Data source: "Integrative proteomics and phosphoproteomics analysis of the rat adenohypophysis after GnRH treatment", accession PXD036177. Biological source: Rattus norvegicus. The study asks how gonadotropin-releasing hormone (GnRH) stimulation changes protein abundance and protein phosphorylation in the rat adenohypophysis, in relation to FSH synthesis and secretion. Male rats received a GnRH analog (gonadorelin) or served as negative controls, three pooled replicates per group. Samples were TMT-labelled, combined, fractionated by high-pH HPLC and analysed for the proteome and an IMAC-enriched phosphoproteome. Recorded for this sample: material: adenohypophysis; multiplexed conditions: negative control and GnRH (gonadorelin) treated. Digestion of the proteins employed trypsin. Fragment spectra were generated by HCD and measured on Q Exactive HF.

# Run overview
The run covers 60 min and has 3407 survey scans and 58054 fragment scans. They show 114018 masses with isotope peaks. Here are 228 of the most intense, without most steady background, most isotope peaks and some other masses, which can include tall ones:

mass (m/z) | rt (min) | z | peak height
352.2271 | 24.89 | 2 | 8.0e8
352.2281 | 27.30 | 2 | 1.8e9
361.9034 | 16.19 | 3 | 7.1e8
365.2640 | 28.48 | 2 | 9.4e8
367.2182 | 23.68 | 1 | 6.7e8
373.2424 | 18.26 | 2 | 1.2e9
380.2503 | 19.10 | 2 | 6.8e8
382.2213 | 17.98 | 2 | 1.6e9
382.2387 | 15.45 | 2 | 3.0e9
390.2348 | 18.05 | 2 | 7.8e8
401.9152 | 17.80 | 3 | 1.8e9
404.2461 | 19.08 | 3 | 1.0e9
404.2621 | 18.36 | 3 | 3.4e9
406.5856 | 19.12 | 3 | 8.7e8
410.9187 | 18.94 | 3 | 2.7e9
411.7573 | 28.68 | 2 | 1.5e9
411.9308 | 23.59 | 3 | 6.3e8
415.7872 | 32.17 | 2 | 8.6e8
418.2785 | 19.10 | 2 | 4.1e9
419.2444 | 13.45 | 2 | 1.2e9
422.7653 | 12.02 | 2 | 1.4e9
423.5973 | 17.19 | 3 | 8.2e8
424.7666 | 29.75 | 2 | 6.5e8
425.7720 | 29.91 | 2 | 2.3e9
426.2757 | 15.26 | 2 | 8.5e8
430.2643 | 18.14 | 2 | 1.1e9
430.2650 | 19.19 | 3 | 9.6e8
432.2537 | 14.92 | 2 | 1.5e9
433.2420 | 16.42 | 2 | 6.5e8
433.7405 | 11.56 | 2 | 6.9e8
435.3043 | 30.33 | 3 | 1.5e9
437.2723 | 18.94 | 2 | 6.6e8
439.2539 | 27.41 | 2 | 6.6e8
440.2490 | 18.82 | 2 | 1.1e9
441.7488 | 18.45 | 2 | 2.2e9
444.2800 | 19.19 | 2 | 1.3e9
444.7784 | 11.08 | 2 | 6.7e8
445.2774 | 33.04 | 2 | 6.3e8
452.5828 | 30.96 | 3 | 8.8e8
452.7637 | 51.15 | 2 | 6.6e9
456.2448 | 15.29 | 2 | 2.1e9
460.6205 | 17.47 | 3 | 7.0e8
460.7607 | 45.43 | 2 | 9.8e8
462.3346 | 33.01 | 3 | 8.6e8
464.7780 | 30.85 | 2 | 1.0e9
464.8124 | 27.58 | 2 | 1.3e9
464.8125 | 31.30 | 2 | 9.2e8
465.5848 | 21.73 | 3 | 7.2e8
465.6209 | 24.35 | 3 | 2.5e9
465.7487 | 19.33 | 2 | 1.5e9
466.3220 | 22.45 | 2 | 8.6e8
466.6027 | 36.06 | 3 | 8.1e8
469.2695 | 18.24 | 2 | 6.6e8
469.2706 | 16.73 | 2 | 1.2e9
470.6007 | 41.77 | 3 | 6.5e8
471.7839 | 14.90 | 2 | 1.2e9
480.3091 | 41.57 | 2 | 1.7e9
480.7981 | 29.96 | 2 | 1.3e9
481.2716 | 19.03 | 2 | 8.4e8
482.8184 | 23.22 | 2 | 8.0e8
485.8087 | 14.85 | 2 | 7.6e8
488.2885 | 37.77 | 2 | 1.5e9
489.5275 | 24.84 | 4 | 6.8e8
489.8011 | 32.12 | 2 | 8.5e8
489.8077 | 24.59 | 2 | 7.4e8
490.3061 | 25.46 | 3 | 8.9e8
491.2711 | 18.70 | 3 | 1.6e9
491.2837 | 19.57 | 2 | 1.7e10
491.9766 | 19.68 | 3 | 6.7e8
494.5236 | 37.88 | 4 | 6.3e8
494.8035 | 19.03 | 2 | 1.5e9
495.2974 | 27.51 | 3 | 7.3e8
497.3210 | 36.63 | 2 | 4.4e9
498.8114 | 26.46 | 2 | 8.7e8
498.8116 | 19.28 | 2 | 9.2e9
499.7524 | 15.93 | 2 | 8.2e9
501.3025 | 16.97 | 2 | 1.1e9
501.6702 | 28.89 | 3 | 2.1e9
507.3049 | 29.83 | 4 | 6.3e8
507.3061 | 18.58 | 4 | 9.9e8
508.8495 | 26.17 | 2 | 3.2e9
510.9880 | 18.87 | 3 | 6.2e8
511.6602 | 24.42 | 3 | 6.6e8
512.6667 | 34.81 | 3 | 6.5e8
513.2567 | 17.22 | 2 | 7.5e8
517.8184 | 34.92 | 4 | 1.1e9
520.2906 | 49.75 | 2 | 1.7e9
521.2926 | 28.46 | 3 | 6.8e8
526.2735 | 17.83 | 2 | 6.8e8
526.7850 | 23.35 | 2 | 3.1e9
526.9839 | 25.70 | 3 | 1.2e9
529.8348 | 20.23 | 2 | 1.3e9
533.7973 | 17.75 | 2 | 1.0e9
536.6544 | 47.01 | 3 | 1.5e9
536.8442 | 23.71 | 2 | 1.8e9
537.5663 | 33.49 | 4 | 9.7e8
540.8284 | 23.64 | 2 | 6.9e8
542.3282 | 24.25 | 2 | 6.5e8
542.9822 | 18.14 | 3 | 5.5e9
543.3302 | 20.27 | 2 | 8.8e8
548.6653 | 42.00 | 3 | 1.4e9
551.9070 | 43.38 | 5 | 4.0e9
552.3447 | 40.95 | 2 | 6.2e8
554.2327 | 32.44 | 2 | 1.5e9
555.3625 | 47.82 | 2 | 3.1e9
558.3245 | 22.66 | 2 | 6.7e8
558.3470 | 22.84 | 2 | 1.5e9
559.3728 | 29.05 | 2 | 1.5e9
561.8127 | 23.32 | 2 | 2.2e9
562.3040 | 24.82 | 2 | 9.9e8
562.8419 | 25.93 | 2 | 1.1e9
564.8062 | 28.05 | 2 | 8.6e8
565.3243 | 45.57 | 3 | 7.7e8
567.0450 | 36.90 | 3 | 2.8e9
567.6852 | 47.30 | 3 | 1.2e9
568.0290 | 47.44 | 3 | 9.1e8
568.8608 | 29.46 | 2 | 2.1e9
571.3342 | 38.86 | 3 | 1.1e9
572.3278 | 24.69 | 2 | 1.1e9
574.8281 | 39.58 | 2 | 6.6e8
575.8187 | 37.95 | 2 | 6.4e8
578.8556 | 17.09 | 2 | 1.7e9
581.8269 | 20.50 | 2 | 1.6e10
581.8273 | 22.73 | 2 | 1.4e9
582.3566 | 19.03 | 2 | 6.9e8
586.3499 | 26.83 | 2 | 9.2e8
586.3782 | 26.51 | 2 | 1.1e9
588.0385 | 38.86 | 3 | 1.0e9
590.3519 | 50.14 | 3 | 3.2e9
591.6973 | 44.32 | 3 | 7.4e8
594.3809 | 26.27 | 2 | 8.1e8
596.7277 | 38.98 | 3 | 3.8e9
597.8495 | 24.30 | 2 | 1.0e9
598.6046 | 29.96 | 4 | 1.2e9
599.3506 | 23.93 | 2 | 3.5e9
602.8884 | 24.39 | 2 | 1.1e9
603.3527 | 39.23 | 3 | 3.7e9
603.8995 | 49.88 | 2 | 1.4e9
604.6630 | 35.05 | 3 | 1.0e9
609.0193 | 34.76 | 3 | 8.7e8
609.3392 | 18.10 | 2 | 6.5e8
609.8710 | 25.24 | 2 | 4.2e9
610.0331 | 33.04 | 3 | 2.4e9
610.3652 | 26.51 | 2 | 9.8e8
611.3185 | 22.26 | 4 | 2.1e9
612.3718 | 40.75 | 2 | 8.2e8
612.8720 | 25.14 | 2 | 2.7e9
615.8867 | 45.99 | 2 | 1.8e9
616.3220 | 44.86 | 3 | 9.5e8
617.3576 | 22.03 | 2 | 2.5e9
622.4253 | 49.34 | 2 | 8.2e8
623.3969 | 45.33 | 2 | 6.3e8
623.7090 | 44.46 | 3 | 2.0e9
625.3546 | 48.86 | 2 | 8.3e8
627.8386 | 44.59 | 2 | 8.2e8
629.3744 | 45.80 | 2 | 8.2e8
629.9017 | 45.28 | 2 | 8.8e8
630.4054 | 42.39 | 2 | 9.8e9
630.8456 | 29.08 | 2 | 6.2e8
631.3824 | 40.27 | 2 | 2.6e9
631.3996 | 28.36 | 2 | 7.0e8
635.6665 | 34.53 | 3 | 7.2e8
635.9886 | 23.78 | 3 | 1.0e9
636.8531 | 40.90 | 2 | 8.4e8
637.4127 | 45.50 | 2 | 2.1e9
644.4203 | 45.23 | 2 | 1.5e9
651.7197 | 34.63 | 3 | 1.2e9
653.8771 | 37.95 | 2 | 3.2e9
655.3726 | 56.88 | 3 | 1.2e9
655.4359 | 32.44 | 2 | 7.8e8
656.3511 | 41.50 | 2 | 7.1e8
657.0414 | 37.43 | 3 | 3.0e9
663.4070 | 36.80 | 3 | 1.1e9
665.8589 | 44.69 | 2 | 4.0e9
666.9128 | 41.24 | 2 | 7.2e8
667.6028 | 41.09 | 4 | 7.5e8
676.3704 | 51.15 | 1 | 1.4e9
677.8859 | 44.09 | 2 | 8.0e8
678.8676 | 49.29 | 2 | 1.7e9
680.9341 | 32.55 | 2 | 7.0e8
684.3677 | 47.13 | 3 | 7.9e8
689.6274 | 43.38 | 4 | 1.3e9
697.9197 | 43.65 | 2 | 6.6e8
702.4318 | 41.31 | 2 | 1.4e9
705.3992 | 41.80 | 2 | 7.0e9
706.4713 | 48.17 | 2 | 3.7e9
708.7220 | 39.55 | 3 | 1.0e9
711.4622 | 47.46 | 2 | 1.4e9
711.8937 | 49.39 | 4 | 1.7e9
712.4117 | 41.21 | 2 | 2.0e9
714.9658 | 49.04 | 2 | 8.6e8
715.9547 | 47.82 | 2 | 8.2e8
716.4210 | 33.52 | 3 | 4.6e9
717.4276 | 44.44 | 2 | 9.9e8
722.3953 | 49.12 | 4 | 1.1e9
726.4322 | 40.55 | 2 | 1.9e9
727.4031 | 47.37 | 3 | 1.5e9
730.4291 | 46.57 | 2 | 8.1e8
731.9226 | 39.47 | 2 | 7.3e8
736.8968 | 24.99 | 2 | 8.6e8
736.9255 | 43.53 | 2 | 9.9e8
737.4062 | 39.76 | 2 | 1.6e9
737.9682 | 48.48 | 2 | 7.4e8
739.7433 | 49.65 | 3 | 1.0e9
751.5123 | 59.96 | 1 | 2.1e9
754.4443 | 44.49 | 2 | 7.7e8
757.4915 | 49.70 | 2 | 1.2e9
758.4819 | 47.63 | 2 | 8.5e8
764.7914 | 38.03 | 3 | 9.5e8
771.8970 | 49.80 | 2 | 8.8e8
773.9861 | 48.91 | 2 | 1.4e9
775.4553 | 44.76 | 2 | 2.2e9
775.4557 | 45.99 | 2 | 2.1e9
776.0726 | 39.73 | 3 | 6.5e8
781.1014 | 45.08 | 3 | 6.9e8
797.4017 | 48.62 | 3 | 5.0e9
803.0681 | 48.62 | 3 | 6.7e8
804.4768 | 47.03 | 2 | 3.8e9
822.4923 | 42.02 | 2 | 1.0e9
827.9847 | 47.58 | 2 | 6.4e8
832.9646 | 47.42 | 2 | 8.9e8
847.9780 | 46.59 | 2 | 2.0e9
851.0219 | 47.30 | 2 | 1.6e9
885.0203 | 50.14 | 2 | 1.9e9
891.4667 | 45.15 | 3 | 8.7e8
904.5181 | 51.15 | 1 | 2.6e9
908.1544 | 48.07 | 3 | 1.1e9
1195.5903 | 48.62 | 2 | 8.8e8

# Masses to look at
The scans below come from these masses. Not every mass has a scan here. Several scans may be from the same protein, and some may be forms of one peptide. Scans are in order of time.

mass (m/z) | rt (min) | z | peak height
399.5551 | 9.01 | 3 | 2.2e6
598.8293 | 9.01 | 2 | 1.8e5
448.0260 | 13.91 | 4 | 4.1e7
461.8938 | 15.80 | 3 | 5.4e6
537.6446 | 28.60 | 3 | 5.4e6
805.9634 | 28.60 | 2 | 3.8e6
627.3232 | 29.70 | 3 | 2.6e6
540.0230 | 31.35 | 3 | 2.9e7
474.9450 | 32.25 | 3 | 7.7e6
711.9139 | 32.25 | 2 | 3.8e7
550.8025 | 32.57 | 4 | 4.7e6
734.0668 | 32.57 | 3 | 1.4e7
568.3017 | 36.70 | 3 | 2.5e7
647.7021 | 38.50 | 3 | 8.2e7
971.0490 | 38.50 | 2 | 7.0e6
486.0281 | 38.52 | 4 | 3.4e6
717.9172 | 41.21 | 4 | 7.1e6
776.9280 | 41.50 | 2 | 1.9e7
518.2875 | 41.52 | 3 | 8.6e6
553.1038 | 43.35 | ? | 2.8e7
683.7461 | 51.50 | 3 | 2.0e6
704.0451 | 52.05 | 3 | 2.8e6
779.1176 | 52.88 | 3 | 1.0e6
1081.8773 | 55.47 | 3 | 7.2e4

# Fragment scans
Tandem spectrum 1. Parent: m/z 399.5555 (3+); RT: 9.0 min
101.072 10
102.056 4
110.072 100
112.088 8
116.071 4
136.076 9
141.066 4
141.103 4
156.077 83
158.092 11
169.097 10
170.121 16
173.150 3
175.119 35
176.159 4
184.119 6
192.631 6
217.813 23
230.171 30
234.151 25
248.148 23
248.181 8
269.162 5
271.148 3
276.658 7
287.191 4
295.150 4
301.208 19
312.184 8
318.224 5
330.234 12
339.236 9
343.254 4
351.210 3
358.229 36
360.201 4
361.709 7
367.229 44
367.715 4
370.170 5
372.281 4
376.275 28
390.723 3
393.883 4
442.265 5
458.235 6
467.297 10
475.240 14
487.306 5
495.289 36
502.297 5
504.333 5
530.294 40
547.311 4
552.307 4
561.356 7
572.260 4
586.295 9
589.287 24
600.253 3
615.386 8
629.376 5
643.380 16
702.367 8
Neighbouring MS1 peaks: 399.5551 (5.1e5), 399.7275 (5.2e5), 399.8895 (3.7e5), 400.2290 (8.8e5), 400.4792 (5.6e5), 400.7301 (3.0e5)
Candidate sequences: {"(tmt)-GAHLNYHR": "99%"}
Fragment assignments:
- 110.072: immonium H
- 358.229: b2
- 495.289: b3
- 175.119: y1
- 230.171: intact tag
- 589.287: y4
- 248.148: b3++
- 475.240: y3
- 330.234: a2
- 158.092: y1-NH3
- 467.297: a3
- 136.076: immonium Y
- 702.367: y5
- 112.088: immonium R-NH3
- 312.184: y2
- 361.709: b5++
- 572.260: y4-NH3
- 295.150: y4++
- 287.191: b1
- 393.883: p-NH3+++

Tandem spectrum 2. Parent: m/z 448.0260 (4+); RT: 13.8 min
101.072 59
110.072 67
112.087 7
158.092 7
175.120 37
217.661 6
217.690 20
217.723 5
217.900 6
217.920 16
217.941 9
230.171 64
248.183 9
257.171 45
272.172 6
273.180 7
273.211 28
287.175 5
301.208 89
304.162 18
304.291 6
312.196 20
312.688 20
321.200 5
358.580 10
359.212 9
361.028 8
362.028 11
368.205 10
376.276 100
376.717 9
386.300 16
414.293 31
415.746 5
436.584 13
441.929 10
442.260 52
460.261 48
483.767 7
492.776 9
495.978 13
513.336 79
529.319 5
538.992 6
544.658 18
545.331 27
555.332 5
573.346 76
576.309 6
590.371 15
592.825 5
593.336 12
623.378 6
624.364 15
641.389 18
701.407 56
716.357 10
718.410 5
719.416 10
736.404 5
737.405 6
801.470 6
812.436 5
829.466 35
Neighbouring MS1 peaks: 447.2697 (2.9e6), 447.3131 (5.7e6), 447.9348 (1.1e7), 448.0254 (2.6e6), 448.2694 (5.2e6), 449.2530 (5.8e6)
Candidate sequences: unknown

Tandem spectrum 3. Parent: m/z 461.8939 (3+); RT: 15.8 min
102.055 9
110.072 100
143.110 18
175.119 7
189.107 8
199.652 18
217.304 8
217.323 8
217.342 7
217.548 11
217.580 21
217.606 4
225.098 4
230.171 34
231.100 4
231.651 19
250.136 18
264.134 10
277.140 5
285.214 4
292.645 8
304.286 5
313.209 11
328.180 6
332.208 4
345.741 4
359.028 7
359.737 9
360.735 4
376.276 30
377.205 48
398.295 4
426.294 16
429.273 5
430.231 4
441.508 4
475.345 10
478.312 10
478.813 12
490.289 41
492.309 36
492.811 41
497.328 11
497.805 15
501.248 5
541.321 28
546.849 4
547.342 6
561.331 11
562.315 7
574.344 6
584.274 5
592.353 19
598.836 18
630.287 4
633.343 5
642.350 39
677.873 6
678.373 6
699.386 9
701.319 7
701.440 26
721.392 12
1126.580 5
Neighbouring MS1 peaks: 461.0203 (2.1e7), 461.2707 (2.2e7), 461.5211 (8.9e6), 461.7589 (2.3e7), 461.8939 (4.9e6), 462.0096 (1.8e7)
Candidate sequences: {"(tmt)-C(cam)HGVAEYYR": "90%"}
Fragment assignments:
- 110.072: immonium H
- 230.171: intact tag
- 264.134: b2++
- 102.055: immonium E
- 292.645: b3++
- 175.119: y1
- 701.319: y5
- 501.248: y3
- 584.274: b3
- 630.287: y4

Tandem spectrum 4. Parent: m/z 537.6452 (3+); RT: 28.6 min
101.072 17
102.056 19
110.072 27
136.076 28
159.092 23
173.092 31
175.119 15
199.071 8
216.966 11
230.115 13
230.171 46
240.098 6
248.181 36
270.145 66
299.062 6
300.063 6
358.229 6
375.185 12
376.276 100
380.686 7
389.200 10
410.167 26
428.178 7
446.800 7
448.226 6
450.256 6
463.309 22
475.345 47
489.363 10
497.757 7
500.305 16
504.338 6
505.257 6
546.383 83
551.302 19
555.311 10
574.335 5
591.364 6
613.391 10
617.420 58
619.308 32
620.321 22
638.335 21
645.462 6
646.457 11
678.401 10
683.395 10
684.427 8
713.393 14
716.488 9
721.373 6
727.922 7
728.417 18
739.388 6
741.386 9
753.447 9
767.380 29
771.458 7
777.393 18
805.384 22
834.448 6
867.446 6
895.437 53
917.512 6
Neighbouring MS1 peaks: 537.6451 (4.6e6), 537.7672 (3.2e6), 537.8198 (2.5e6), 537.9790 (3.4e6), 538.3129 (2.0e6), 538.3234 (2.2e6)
Candidate sequences: {"(tmt)-GYTSEQVAAVK(tmt)": "99%"}
Fragment assignments:
- 376.276: y1
- 546.383: y3
- 617.420: y4
- 895.437: b6
- 475.345: y2
- 230.171: intact tag
- 767.380: b5
- 136.076: immonium Y
- 620.321: b4-H2O
- 638.335: b4
- 551.302: b3
- 102.056: immonium E
- 101.072: immonium Q
- 716.488: y5
- 450.256: b2
- 867.446: a6
- 739.388: a5

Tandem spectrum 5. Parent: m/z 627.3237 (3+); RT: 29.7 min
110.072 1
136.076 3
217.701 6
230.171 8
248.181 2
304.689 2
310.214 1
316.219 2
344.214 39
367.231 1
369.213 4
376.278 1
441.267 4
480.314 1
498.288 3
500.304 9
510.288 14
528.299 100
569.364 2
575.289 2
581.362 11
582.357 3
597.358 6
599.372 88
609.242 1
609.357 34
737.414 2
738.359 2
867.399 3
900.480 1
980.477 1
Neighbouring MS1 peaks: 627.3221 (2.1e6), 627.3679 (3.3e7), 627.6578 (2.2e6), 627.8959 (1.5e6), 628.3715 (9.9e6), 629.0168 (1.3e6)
Candidate sequences: {"(tmt)-HLQEYIEYGQQSR": "90%"}
Fragment assignments:
- 230.171: intact tag
- 369.213: b4++
- 867.399: y7
- 136.076: immonium Y
- 498.288: b6-H2O++
- 575.289: y5
- 737.414: b4
- 738.359: y6
- 304.689: b3++
- 480.314: b2
- 367.231: b1
- 980.477: y8
- 900.480: b5
- 110.072: immonium H

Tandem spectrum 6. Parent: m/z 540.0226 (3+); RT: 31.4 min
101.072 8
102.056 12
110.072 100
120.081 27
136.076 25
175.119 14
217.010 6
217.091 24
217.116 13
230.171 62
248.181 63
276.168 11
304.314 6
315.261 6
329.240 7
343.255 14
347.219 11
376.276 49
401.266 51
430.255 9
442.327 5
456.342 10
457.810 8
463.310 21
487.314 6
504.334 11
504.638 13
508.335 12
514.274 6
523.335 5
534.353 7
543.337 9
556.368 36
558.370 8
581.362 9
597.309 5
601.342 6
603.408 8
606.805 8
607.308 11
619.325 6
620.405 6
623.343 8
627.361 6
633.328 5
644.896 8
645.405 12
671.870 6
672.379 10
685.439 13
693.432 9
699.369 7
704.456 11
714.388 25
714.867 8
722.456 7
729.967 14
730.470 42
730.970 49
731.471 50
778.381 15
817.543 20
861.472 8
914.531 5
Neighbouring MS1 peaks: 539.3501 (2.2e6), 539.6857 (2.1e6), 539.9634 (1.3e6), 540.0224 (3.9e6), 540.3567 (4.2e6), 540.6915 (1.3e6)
Candidate sequences: {"(tmt)-VK(tmt)DLTVQK(tmt)": "99%"}
Fragment assignments:
- 230.171: intact tag
- 401.266: b3++
- 376.276: y1
- 817.543: y5
- 645.405: y7++
- 508.335: b5++
- 504.334: y2
- 704.456: y4
- 457.810: b4++
- 101.072: immonium Q
- 603.408: y3
- 329.240: b1
- 534.353: p-NH3+++
- 487.314: y2-NH3

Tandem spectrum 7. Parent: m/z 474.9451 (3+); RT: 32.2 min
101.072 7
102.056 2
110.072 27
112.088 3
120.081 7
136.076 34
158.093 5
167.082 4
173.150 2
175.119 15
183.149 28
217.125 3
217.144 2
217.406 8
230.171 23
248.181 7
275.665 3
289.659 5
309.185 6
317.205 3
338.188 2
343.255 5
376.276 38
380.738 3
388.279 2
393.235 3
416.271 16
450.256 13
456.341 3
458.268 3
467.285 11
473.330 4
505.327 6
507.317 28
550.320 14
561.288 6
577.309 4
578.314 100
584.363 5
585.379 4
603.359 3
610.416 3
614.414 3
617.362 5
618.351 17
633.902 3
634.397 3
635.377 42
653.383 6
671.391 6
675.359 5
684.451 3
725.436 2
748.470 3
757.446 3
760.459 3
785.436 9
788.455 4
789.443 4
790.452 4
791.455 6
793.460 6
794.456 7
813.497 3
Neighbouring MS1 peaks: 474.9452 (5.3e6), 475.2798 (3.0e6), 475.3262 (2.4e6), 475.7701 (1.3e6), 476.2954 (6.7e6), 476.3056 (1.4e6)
Candidate sequences: {"(tmt)-YGQPIQMK(tmt)": "99%"}
Fragment assignments:
- 578.314: b3
- 635.377: y3
- 376.276: y1
- 136.076: immonium Y
- 507.317: y2
- 230.171: intact tag
- 618.351: y3-NH3
- 550.320: a3
- 450.256: b2
- 101.072: immonium Q
- 561.288: b3-NH3
- 617.362: y3-H2O
- 788.455: b5
- 393.235: b1
- 760.459: a5

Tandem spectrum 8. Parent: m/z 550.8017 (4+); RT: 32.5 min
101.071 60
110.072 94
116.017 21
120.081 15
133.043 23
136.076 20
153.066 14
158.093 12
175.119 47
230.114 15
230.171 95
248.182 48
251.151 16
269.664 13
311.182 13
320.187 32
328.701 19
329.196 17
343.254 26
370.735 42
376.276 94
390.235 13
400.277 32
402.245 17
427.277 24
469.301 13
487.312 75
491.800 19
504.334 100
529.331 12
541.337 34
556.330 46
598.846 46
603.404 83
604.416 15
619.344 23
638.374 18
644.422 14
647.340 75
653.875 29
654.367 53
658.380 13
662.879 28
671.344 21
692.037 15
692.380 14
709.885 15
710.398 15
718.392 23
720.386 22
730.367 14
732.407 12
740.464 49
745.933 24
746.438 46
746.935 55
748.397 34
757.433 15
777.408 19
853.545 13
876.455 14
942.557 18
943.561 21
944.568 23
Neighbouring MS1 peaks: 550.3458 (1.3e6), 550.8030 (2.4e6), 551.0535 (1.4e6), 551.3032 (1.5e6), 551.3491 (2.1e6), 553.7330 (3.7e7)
Candidate sequences: {"(tmt)-IGSC(cam)TQQDVELHVQK(tmt)": "99%"}
Fragment assignments:
- 504.334: y2
- 230.171: intact tag
- 110.072: immonium H
- 376.276: y1
- 603.404: y3
- 487.312: b3
- 647.340: b4
- 101.071: immonium Q
- 654.367: y9-NH3++
- 740.464: y4
- 598.846: y8++
- 370.735: y4++
- 748.397: b5
- 541.337: y7++
- 400.277: b2
- 653.875: y9-H2O++
- 662.879: y9++
- 343.254: b1
- 427.277: y5++
- 718.392: y10-NH3++
- 133.043: immonium C(cam)
- 619.344: a4
- 491.800: y6++
- 251.151: int. LH
- 230.114: int. TQ
- 876.455: b6
- 853.545: y5
- 469.301: b3-H2O

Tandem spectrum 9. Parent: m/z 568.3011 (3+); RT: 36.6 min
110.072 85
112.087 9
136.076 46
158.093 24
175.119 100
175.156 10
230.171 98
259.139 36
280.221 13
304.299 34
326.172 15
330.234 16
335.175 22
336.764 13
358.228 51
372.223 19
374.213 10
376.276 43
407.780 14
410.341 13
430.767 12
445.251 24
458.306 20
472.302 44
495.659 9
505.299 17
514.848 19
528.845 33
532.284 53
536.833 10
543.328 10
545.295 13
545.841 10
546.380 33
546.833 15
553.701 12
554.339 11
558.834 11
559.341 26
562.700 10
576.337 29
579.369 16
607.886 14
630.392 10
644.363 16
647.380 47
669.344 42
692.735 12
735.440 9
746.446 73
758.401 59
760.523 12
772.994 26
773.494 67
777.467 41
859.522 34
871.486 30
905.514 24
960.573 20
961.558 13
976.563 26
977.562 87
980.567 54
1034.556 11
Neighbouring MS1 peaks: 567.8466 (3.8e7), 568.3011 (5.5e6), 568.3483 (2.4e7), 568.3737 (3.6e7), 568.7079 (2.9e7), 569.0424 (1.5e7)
Candidate sequences: {"(tmt)-EWVNLYHSAAAGR": "99%"}
Fragment assignments:
- 175.119: y1
- 230.171: intact tag
- 110.072: immonium H
- 758.401: b4
- 532.284: y6
- 136.076: immonium Y
- 669.344: y7
- 871.486: b5
- 158.093: y1-NH3
- 445.251: y5
- 335.175: y7++
- 644.363: b3
- 326.172: y7-H2O++
- 545.295: b2
- 1034.556: b6
- 374.213: y4
- 112.087: immonium R-NH3

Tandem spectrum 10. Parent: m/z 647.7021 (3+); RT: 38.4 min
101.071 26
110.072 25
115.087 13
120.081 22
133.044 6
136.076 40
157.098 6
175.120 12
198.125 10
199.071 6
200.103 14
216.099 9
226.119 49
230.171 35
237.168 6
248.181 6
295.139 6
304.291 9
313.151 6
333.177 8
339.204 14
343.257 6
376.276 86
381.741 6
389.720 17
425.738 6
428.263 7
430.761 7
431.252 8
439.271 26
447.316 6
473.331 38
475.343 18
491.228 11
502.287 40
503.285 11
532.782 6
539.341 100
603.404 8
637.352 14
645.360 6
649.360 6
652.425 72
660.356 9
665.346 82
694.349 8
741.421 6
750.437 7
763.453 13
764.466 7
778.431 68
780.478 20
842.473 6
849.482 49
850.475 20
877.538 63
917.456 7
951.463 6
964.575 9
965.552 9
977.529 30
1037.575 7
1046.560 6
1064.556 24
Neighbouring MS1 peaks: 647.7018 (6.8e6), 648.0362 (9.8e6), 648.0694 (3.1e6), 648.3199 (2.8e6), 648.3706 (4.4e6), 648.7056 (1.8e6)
Candidate sequences: {"(tmt)-SNAYLAQSPQLYK(tmt)": "99%"}
Fragment assignments:
- 539.341: y2
- 376.276: y1
- 665.346: b4
- 652.425: y3
- 778.431: b5
- 877.538: y5
- 226.119: int. PQ
- 502.287: b3
- 136.076: immonium Y
- 230.171: intact tag
- 977.529: b7
- 439.271: y5++
- 101.071: immonium Q
- 1064.556: b8
- 780.478: y4
- 637.352: a4
- 339.204: int. PQL
- 200.103: int. AQ
- 763.453: y4-NH3
- 198.125: int. PQ-CO
- 964.575: y6
- 216.099: int. QS
- 431.252: b2
- 750.437: a5
- 430.761: y5-NH3++
- 1046.560: b8-H2O
- 295.139: int. QSP-H2O
- 313.151: int. QSP

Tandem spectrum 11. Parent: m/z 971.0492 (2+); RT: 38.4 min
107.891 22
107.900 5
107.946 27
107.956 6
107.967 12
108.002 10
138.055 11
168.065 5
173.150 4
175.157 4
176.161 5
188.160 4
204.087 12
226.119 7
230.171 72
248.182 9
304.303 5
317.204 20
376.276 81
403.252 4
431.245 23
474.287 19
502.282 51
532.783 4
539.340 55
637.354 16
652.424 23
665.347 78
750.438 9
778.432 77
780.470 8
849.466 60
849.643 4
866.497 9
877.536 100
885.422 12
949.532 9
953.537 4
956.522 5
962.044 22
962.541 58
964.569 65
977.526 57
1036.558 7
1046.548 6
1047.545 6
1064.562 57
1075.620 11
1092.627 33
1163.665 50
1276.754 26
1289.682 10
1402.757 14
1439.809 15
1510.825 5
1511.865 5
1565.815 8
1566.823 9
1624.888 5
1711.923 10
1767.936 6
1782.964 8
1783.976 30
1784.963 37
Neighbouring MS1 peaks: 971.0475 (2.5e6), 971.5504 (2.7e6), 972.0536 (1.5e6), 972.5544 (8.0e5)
Same neutral mass as scan 10, in a different charge state and at about the same time. Recurring here: scan 10's b5, b7, b8, y1, y2, y3, y5 and y6.
Candidate sequences: {"(tmt)-SNAYLAQSPQLYK(tmt)": "99%"}
Fragment assignments:
- 877.536: y5
- 376.276: y1
- 665.347: b4
- 778.432: b5
- 230.171: intact tag
- 964.569: y6
- 849.466: b6
- 962.541: p-NH3++
- 1064.562: b8
- 977.526: b7
- 539.340: y2
- 502.282: b3
- 1163.665: y8
- 1092.627: y7
- 1276.754: y9
- 431.245: b2
- 652.424: y3
- 962.044: p-H2O++
- 317.204: b1
- 474.287: a3
- 637.354: a4
- 1439.809: y10
- 1402.757: b11
- 1289.682: b10
- 949.532: a7
- 1566.823: b12 13C
- 750.438: a5
- 1565.815: b12
- 226.119: int. PQ
- 1036.558: a8
- 1047.545: b8-H2O 13C
- 1046.548: b8-H2O
- 1624.888: y12
- 403.252: a2

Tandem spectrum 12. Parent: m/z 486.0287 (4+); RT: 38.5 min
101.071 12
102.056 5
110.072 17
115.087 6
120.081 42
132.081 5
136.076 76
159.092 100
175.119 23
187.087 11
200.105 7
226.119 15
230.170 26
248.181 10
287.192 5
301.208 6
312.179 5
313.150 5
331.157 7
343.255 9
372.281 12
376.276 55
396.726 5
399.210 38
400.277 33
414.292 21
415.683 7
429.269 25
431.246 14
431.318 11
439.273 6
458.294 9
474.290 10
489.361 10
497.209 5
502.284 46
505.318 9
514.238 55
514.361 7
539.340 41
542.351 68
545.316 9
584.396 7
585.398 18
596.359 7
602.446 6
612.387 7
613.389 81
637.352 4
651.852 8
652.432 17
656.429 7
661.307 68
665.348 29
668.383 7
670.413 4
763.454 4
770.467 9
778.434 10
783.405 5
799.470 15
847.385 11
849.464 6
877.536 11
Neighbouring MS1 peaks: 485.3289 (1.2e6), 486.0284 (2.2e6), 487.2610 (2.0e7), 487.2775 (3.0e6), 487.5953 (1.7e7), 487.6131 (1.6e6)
Same neutral mass as scan 10, in a different charge state and at about the same time. The peaks in common include that scan's b3, b4, b5, y1, y2, y3, y5 and y5++.
Candidate sequences: {"(tmt)-SNAYLAQSPQLYK(tmt)": "99%"}
Fragment assignments:
- 136.076: immonium Y
- 376.276: y1
- 502.284: b3
- 539.340: y2
- 665.348: b4
- 230.170: intact tag
- 652.432: y3
- 431.246: b2
- 101.071: immonium Q
- 877.536: y5
- 474.290: a3
- 778.434: b5
- 439.273: y5++
- 849.464: b6
- 313.150: int. QSP
- 637.352: a4
- 763.454: y4-NH3

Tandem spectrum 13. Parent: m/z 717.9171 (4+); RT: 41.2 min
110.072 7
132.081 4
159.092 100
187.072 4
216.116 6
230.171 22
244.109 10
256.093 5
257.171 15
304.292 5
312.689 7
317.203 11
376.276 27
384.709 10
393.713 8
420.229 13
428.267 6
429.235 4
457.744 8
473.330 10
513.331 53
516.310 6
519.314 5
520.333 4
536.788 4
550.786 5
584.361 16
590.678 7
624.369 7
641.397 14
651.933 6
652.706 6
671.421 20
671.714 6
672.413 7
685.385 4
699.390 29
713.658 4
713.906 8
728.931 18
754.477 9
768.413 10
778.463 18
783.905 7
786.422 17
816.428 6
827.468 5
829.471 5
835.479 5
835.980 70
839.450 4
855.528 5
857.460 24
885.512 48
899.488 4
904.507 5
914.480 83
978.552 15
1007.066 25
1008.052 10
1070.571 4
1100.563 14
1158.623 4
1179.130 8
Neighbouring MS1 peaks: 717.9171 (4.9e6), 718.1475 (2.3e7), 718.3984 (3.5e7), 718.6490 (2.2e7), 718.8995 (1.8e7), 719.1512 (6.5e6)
Candidate sequences: {"(tmt)-SK(tmt)ELDNFC(cam)NPIVYK(tmt)PK(tmt)": "60%"}
Fragment assignments:
- 376.276: y1
- 230.171: intact tag
- 317.203: b1
- 473.330: y2
- 713.906: p-NH3++++ 13C
- 783.905: b9++
- 651.933: y7++
- 516.310: b5++
- 713.658: p-NH3++++

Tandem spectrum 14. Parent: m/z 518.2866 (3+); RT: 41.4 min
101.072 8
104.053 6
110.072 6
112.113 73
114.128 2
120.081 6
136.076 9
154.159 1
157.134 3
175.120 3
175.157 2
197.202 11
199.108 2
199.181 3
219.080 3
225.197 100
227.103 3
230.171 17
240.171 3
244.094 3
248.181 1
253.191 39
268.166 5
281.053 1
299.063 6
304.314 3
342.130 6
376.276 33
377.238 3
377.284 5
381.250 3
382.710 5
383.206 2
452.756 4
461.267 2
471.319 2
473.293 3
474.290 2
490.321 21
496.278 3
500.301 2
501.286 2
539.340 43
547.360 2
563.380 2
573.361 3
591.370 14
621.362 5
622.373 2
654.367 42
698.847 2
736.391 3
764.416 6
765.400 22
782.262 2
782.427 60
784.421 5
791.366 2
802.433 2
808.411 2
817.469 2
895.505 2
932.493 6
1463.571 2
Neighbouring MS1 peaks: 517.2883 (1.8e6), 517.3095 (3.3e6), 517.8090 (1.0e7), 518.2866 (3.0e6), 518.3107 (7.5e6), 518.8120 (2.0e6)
Candidate sequences: {"(tmt)-FITPEDMNK(tmt)": "99%"}
Fragment assignments:
- 376.276: y1
- 490.321: b2
- 230.171: intact tag
- 591.370: b3
- 104.053: immonium M
- 120.081: immonium F
- 932.493: b6
- 621.362: y3
- 736.391: y4
- 573.361: b3-H2O
- 377.238: b1
- 473.293: y2-NH3
- 817.469: b5
- 563.380: a3

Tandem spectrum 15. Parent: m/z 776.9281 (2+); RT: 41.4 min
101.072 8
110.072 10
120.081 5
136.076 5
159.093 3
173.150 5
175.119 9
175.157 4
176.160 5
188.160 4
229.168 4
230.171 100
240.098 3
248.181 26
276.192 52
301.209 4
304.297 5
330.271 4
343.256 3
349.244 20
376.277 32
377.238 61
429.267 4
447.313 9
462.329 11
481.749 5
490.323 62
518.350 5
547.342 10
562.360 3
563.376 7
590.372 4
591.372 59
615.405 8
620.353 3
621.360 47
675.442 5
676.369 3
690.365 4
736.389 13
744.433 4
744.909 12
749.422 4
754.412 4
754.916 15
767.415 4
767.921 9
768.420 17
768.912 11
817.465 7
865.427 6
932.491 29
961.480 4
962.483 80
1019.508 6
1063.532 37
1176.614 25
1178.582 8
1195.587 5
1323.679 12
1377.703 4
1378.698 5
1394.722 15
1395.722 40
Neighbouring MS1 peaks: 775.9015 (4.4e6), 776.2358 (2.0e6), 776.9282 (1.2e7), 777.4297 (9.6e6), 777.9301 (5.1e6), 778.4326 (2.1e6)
Same neutral mass as scan 14, at another charge and at about the same time. Recurring here: scan 14's b1, b2, b3, b5, b6, y1, y3 and y4.
Candidate sequences: {"(tmt)-FITPEDMNK(tmt)": "99%"}
Fragment assignments:
- 230.171: intact tag
- 962.483: y6
- 490.323: b2
- 377.238: b1
- 591.372: b3
- 621.360: y3
- 1063.532: b7
- 376.277: y1
- 932.491: b6
- 1176.614: y8
- 349.244: a1
- 768.420: p-NH3++
- 736.389: y4
- 462.329: a2
- 767.921: p-H2O++
- 817.465: b5
- 563.376: a3
- 865.427: y5
- 120.081: immonium F
- 481.749: y6++

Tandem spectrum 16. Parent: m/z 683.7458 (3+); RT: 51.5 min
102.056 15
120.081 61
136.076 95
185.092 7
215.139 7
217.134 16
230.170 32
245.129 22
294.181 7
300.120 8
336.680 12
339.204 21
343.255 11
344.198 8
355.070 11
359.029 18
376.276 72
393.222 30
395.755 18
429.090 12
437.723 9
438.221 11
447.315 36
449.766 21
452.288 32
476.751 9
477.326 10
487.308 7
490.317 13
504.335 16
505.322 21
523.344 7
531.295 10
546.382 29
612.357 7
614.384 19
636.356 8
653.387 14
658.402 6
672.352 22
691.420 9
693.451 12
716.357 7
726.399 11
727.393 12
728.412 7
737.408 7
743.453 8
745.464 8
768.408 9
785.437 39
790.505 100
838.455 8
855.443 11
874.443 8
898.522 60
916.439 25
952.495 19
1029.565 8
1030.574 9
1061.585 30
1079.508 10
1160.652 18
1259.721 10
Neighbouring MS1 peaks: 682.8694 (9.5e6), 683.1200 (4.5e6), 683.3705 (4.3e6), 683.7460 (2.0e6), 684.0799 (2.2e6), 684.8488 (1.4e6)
Candidate sequences: {"(tmt)-GQQELLYVVPFVAK(tmt)": "99%"}
Fragment assignments:
- 790.505: y5
- 136.076: immonium Y
- 376.276: y1
- 120.081: immonium F
- 898.522: b6
- 785.437: b5
- 447.315: y2
- 230.170: intact tag
- 1061.585: b7
- 546.382: y3
- 245.129: int. PF
- 672.352: b4
- 395.755: y5++
- 1160.652: b8
- 217.134: int. PF-CO
- 102.056: immonium E
- 693.451: y4
- 1259.721: b9
- 768.408: b5-NH3
- 344.198: int. VPF

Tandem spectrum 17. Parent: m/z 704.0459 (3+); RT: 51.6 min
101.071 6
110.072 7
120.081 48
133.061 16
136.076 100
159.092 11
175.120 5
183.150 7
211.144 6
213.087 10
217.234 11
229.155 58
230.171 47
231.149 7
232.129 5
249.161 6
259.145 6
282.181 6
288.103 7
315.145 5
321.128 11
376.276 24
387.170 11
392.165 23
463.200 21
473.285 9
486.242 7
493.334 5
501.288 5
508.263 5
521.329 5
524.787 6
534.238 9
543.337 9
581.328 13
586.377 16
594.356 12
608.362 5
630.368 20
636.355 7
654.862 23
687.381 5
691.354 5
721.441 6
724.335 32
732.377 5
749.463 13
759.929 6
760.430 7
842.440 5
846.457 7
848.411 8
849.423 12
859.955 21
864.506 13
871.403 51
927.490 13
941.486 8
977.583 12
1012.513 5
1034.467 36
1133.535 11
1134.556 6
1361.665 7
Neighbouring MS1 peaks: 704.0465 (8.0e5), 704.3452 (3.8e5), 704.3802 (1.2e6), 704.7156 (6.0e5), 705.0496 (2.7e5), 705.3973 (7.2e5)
Candidate sequences: {"(tmt)-YDTDFYVLDK(tmt)YPL": "99%"}
Fragment assignments:
- 136.076: immonium Y
- 229.155: y2
- 871.403: b5
- 120.081: immonium F
- 230.171: intact tag
- 1034.467: b6
- 724.335: b4
- 859.955: b10++
- 586.377: int. LDK(tmt)
- 864.506: y5
- 977.583: y6
- 1133.535: b7
- 941.486: b11++
- 636.355: int. DK(tmt)Y
- 211.144: y2-H2O
- 508.263: b2
- 521.329: int. K(tmt)Y
- 493.334: int. K(tmt)Y-CO

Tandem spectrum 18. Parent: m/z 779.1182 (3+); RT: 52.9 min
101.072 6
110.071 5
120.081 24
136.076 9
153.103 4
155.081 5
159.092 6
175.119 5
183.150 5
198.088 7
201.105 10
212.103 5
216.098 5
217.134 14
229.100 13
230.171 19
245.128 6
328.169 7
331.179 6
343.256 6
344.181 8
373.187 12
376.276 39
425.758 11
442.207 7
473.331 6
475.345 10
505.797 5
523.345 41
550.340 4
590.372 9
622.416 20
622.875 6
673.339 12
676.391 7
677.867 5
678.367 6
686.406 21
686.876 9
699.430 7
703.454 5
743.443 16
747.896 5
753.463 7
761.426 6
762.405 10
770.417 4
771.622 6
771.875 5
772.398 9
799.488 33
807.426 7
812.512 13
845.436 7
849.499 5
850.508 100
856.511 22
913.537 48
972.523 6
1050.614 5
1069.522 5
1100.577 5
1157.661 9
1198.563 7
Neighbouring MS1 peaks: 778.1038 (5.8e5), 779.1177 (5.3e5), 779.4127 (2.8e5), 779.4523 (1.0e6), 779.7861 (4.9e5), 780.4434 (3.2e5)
Candidate sequences: {"(tmt)-IQSQIGGPFQSLPMVFK(tmt)": "99%"}
Fragment assignments:
- 850.508: y5
- 913.537: b7
- 523.345: y2
- 376.276: y1
- 799.488: b5
- 120.081: immonium F
- 856.511: b6
- 686.406: b4
- 622.416: y3
- 230.171: intact tag
- 217.134: int. PF-CO
- 229.100: int. PM
- 373.187: int. PFQ
- 425.758: y5++
- 201.105: int. PM-CO
- 1157.661: b9
- 753.463: y4
- 198.088: int. QS-H2O
- 328.169: int. PMV
- 101.072: immonium Q
- 343.256: b1
- 245.128: int. PF
- 216.098: int. QS
- 212.103: int. GGP
- 155.081: int. GP
- 1050.614: y7
Likely co-fragmented peptide: (tmt)-ADIFMFDEPSSYLDVK(tmt)/3 at m/z 779.07, with y2 475.345, y3 590.372, b4 676.391, y4 703.454, b5 807.426, b7 1069.522, b8 1198.563

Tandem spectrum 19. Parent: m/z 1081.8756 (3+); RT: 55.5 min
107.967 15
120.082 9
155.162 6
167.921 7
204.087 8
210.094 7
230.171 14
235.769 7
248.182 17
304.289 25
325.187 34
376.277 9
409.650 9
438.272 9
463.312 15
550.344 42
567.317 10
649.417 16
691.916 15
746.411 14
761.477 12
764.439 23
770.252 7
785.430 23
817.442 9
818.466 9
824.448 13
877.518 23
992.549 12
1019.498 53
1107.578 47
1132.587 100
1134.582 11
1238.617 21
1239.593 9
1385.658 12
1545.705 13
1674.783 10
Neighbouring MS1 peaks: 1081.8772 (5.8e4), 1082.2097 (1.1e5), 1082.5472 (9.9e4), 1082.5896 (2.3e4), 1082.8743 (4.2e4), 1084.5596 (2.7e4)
Candidate sequences: {"(tmt)-LMSANASDLPLNIEC(cam)FMN(deam)DLDVSSK(tmt)": "99%"}
Fragment assignments:
- 1132.587: b9
- 1019.498: b8
- 1107.578: y8
- 550.344: y3
- 325.187: int. PLN
- 764.439: y5
- 877.518: y6
- 1238.617: y9
- 649.417: y4
- 463.312: y2
- 746.411: b5
- 230.171: intact tag
- 1545.705: y11
- 1385.658: y10
- 992.549: y7
- 1674.783: y12
- 567.317: int. PLNIE
- 376.277: y1
- 438.272: int. LPLN
- 120.082: immonium F
- 817.442: b6

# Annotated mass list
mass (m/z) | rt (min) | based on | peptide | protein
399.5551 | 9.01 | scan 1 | (tmt)-GAHLNYHR | Slc25a51
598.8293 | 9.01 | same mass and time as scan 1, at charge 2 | (tmt)-GAHLNYHR | Slc25a51
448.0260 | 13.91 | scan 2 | no label | -
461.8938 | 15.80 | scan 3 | (tmt)-C(cam)HGVAEYYR | Slc25a51
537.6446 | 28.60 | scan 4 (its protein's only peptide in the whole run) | (tmt)-GYTSEQVAAVK(tmt) | Dnajb12 (rests on one peptide)
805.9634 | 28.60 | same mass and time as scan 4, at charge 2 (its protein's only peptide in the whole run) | (tmt)-GYTSEQVAAVK(tmt) | Dnajb12 (rests on one peptide)
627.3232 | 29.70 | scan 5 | (tmt)-HLQEYIEYGQQSR | Cnot1
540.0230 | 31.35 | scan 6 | (tmt)-VK(tmt)DLTVQK(tmt) | Dars1
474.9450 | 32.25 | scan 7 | (tmt)-YGQPIQMK(tmt) | Hspa4l
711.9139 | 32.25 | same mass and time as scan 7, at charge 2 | (tmt)-YGQPIQMK(tmt) | Hspa4l
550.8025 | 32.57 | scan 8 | (tmt)-IGSC(cam)TQQDVELHVQK(tmt) | Dars1
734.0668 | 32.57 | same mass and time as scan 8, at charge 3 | (tmt)-IGSC(cam)TQQDVELHVQK(tmt) | Dars1
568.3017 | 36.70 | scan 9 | (tmt)-EWVNLYHSAAAGR | Cnot1
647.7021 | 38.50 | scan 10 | (tmt)-SNAYLAQSPQLYK(tmt) | Dars1
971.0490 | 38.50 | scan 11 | (tmt)-SNAYLAQSPQLYK(tmt) | Dars1
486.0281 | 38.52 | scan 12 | (tmt)-SNAYLAQSPQLYK(tmt) | Dars1
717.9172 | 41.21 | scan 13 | (tmt)-SK(tmt)ELDNFC(cam)NPIVYK(tmt)PK(tmt) (uncertain) | Hspa4l, if the peptide is right
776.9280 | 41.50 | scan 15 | (tmt)-FITPEDMNK(tmt) | Hspa4l
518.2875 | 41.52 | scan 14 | (tmt)-FITPEDMNK(tmt) | Hspa4l
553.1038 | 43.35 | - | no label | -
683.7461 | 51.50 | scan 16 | (tmt)-GQQELLYVVPFVAK(tmt) | Cnot1
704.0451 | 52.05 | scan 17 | (tmt)-YDTDFYVLDK(tmt)YPL | Dars1
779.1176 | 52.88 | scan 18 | (tmt)-IQSQIGGPFQSLPMVFK(tmt) | Slc25a51
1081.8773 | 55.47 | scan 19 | (tmt)-LMSANASDLPLNIEC(cam)FMN(deam)DLDVSSK(tmt) | Hspa4l

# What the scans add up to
- Scans 1, 3 and 18: 3 peptides of Mitochondrial nicotinamide adenine dinucleotide transporter SLC25A51 (Slc25a51, Q52KK3). These scans cover residues 167-175, 240-256 and 272-279 of its 298 residues.
- Scans 5, 9 and 16: 3 peptides of CCR4-NOT transcription complex, subunit 1 (Cnot1, G3V7M0). These scans cover residues 987-999, 1228-1241 and 1858-1870 of its 2376 residues.
- Scans 6, 8, 10, 11, 12 and 17: 4 peptides of Aspartate--tRNA ligase, cytoplasmic (Dars1, P15178). These scans cover residues 48-55, 127-141, 242-254 and 384-396 of its 501 residues.
- Scans 7, 14, 15 and 19: 3 peptides of Heat shock 70 kDa protein 4L (Hspa4l, F7F2F3). These scans cover residues 455-479, 821-829 and 863-870 of its 1017 residues. Scan 13 may belong here too.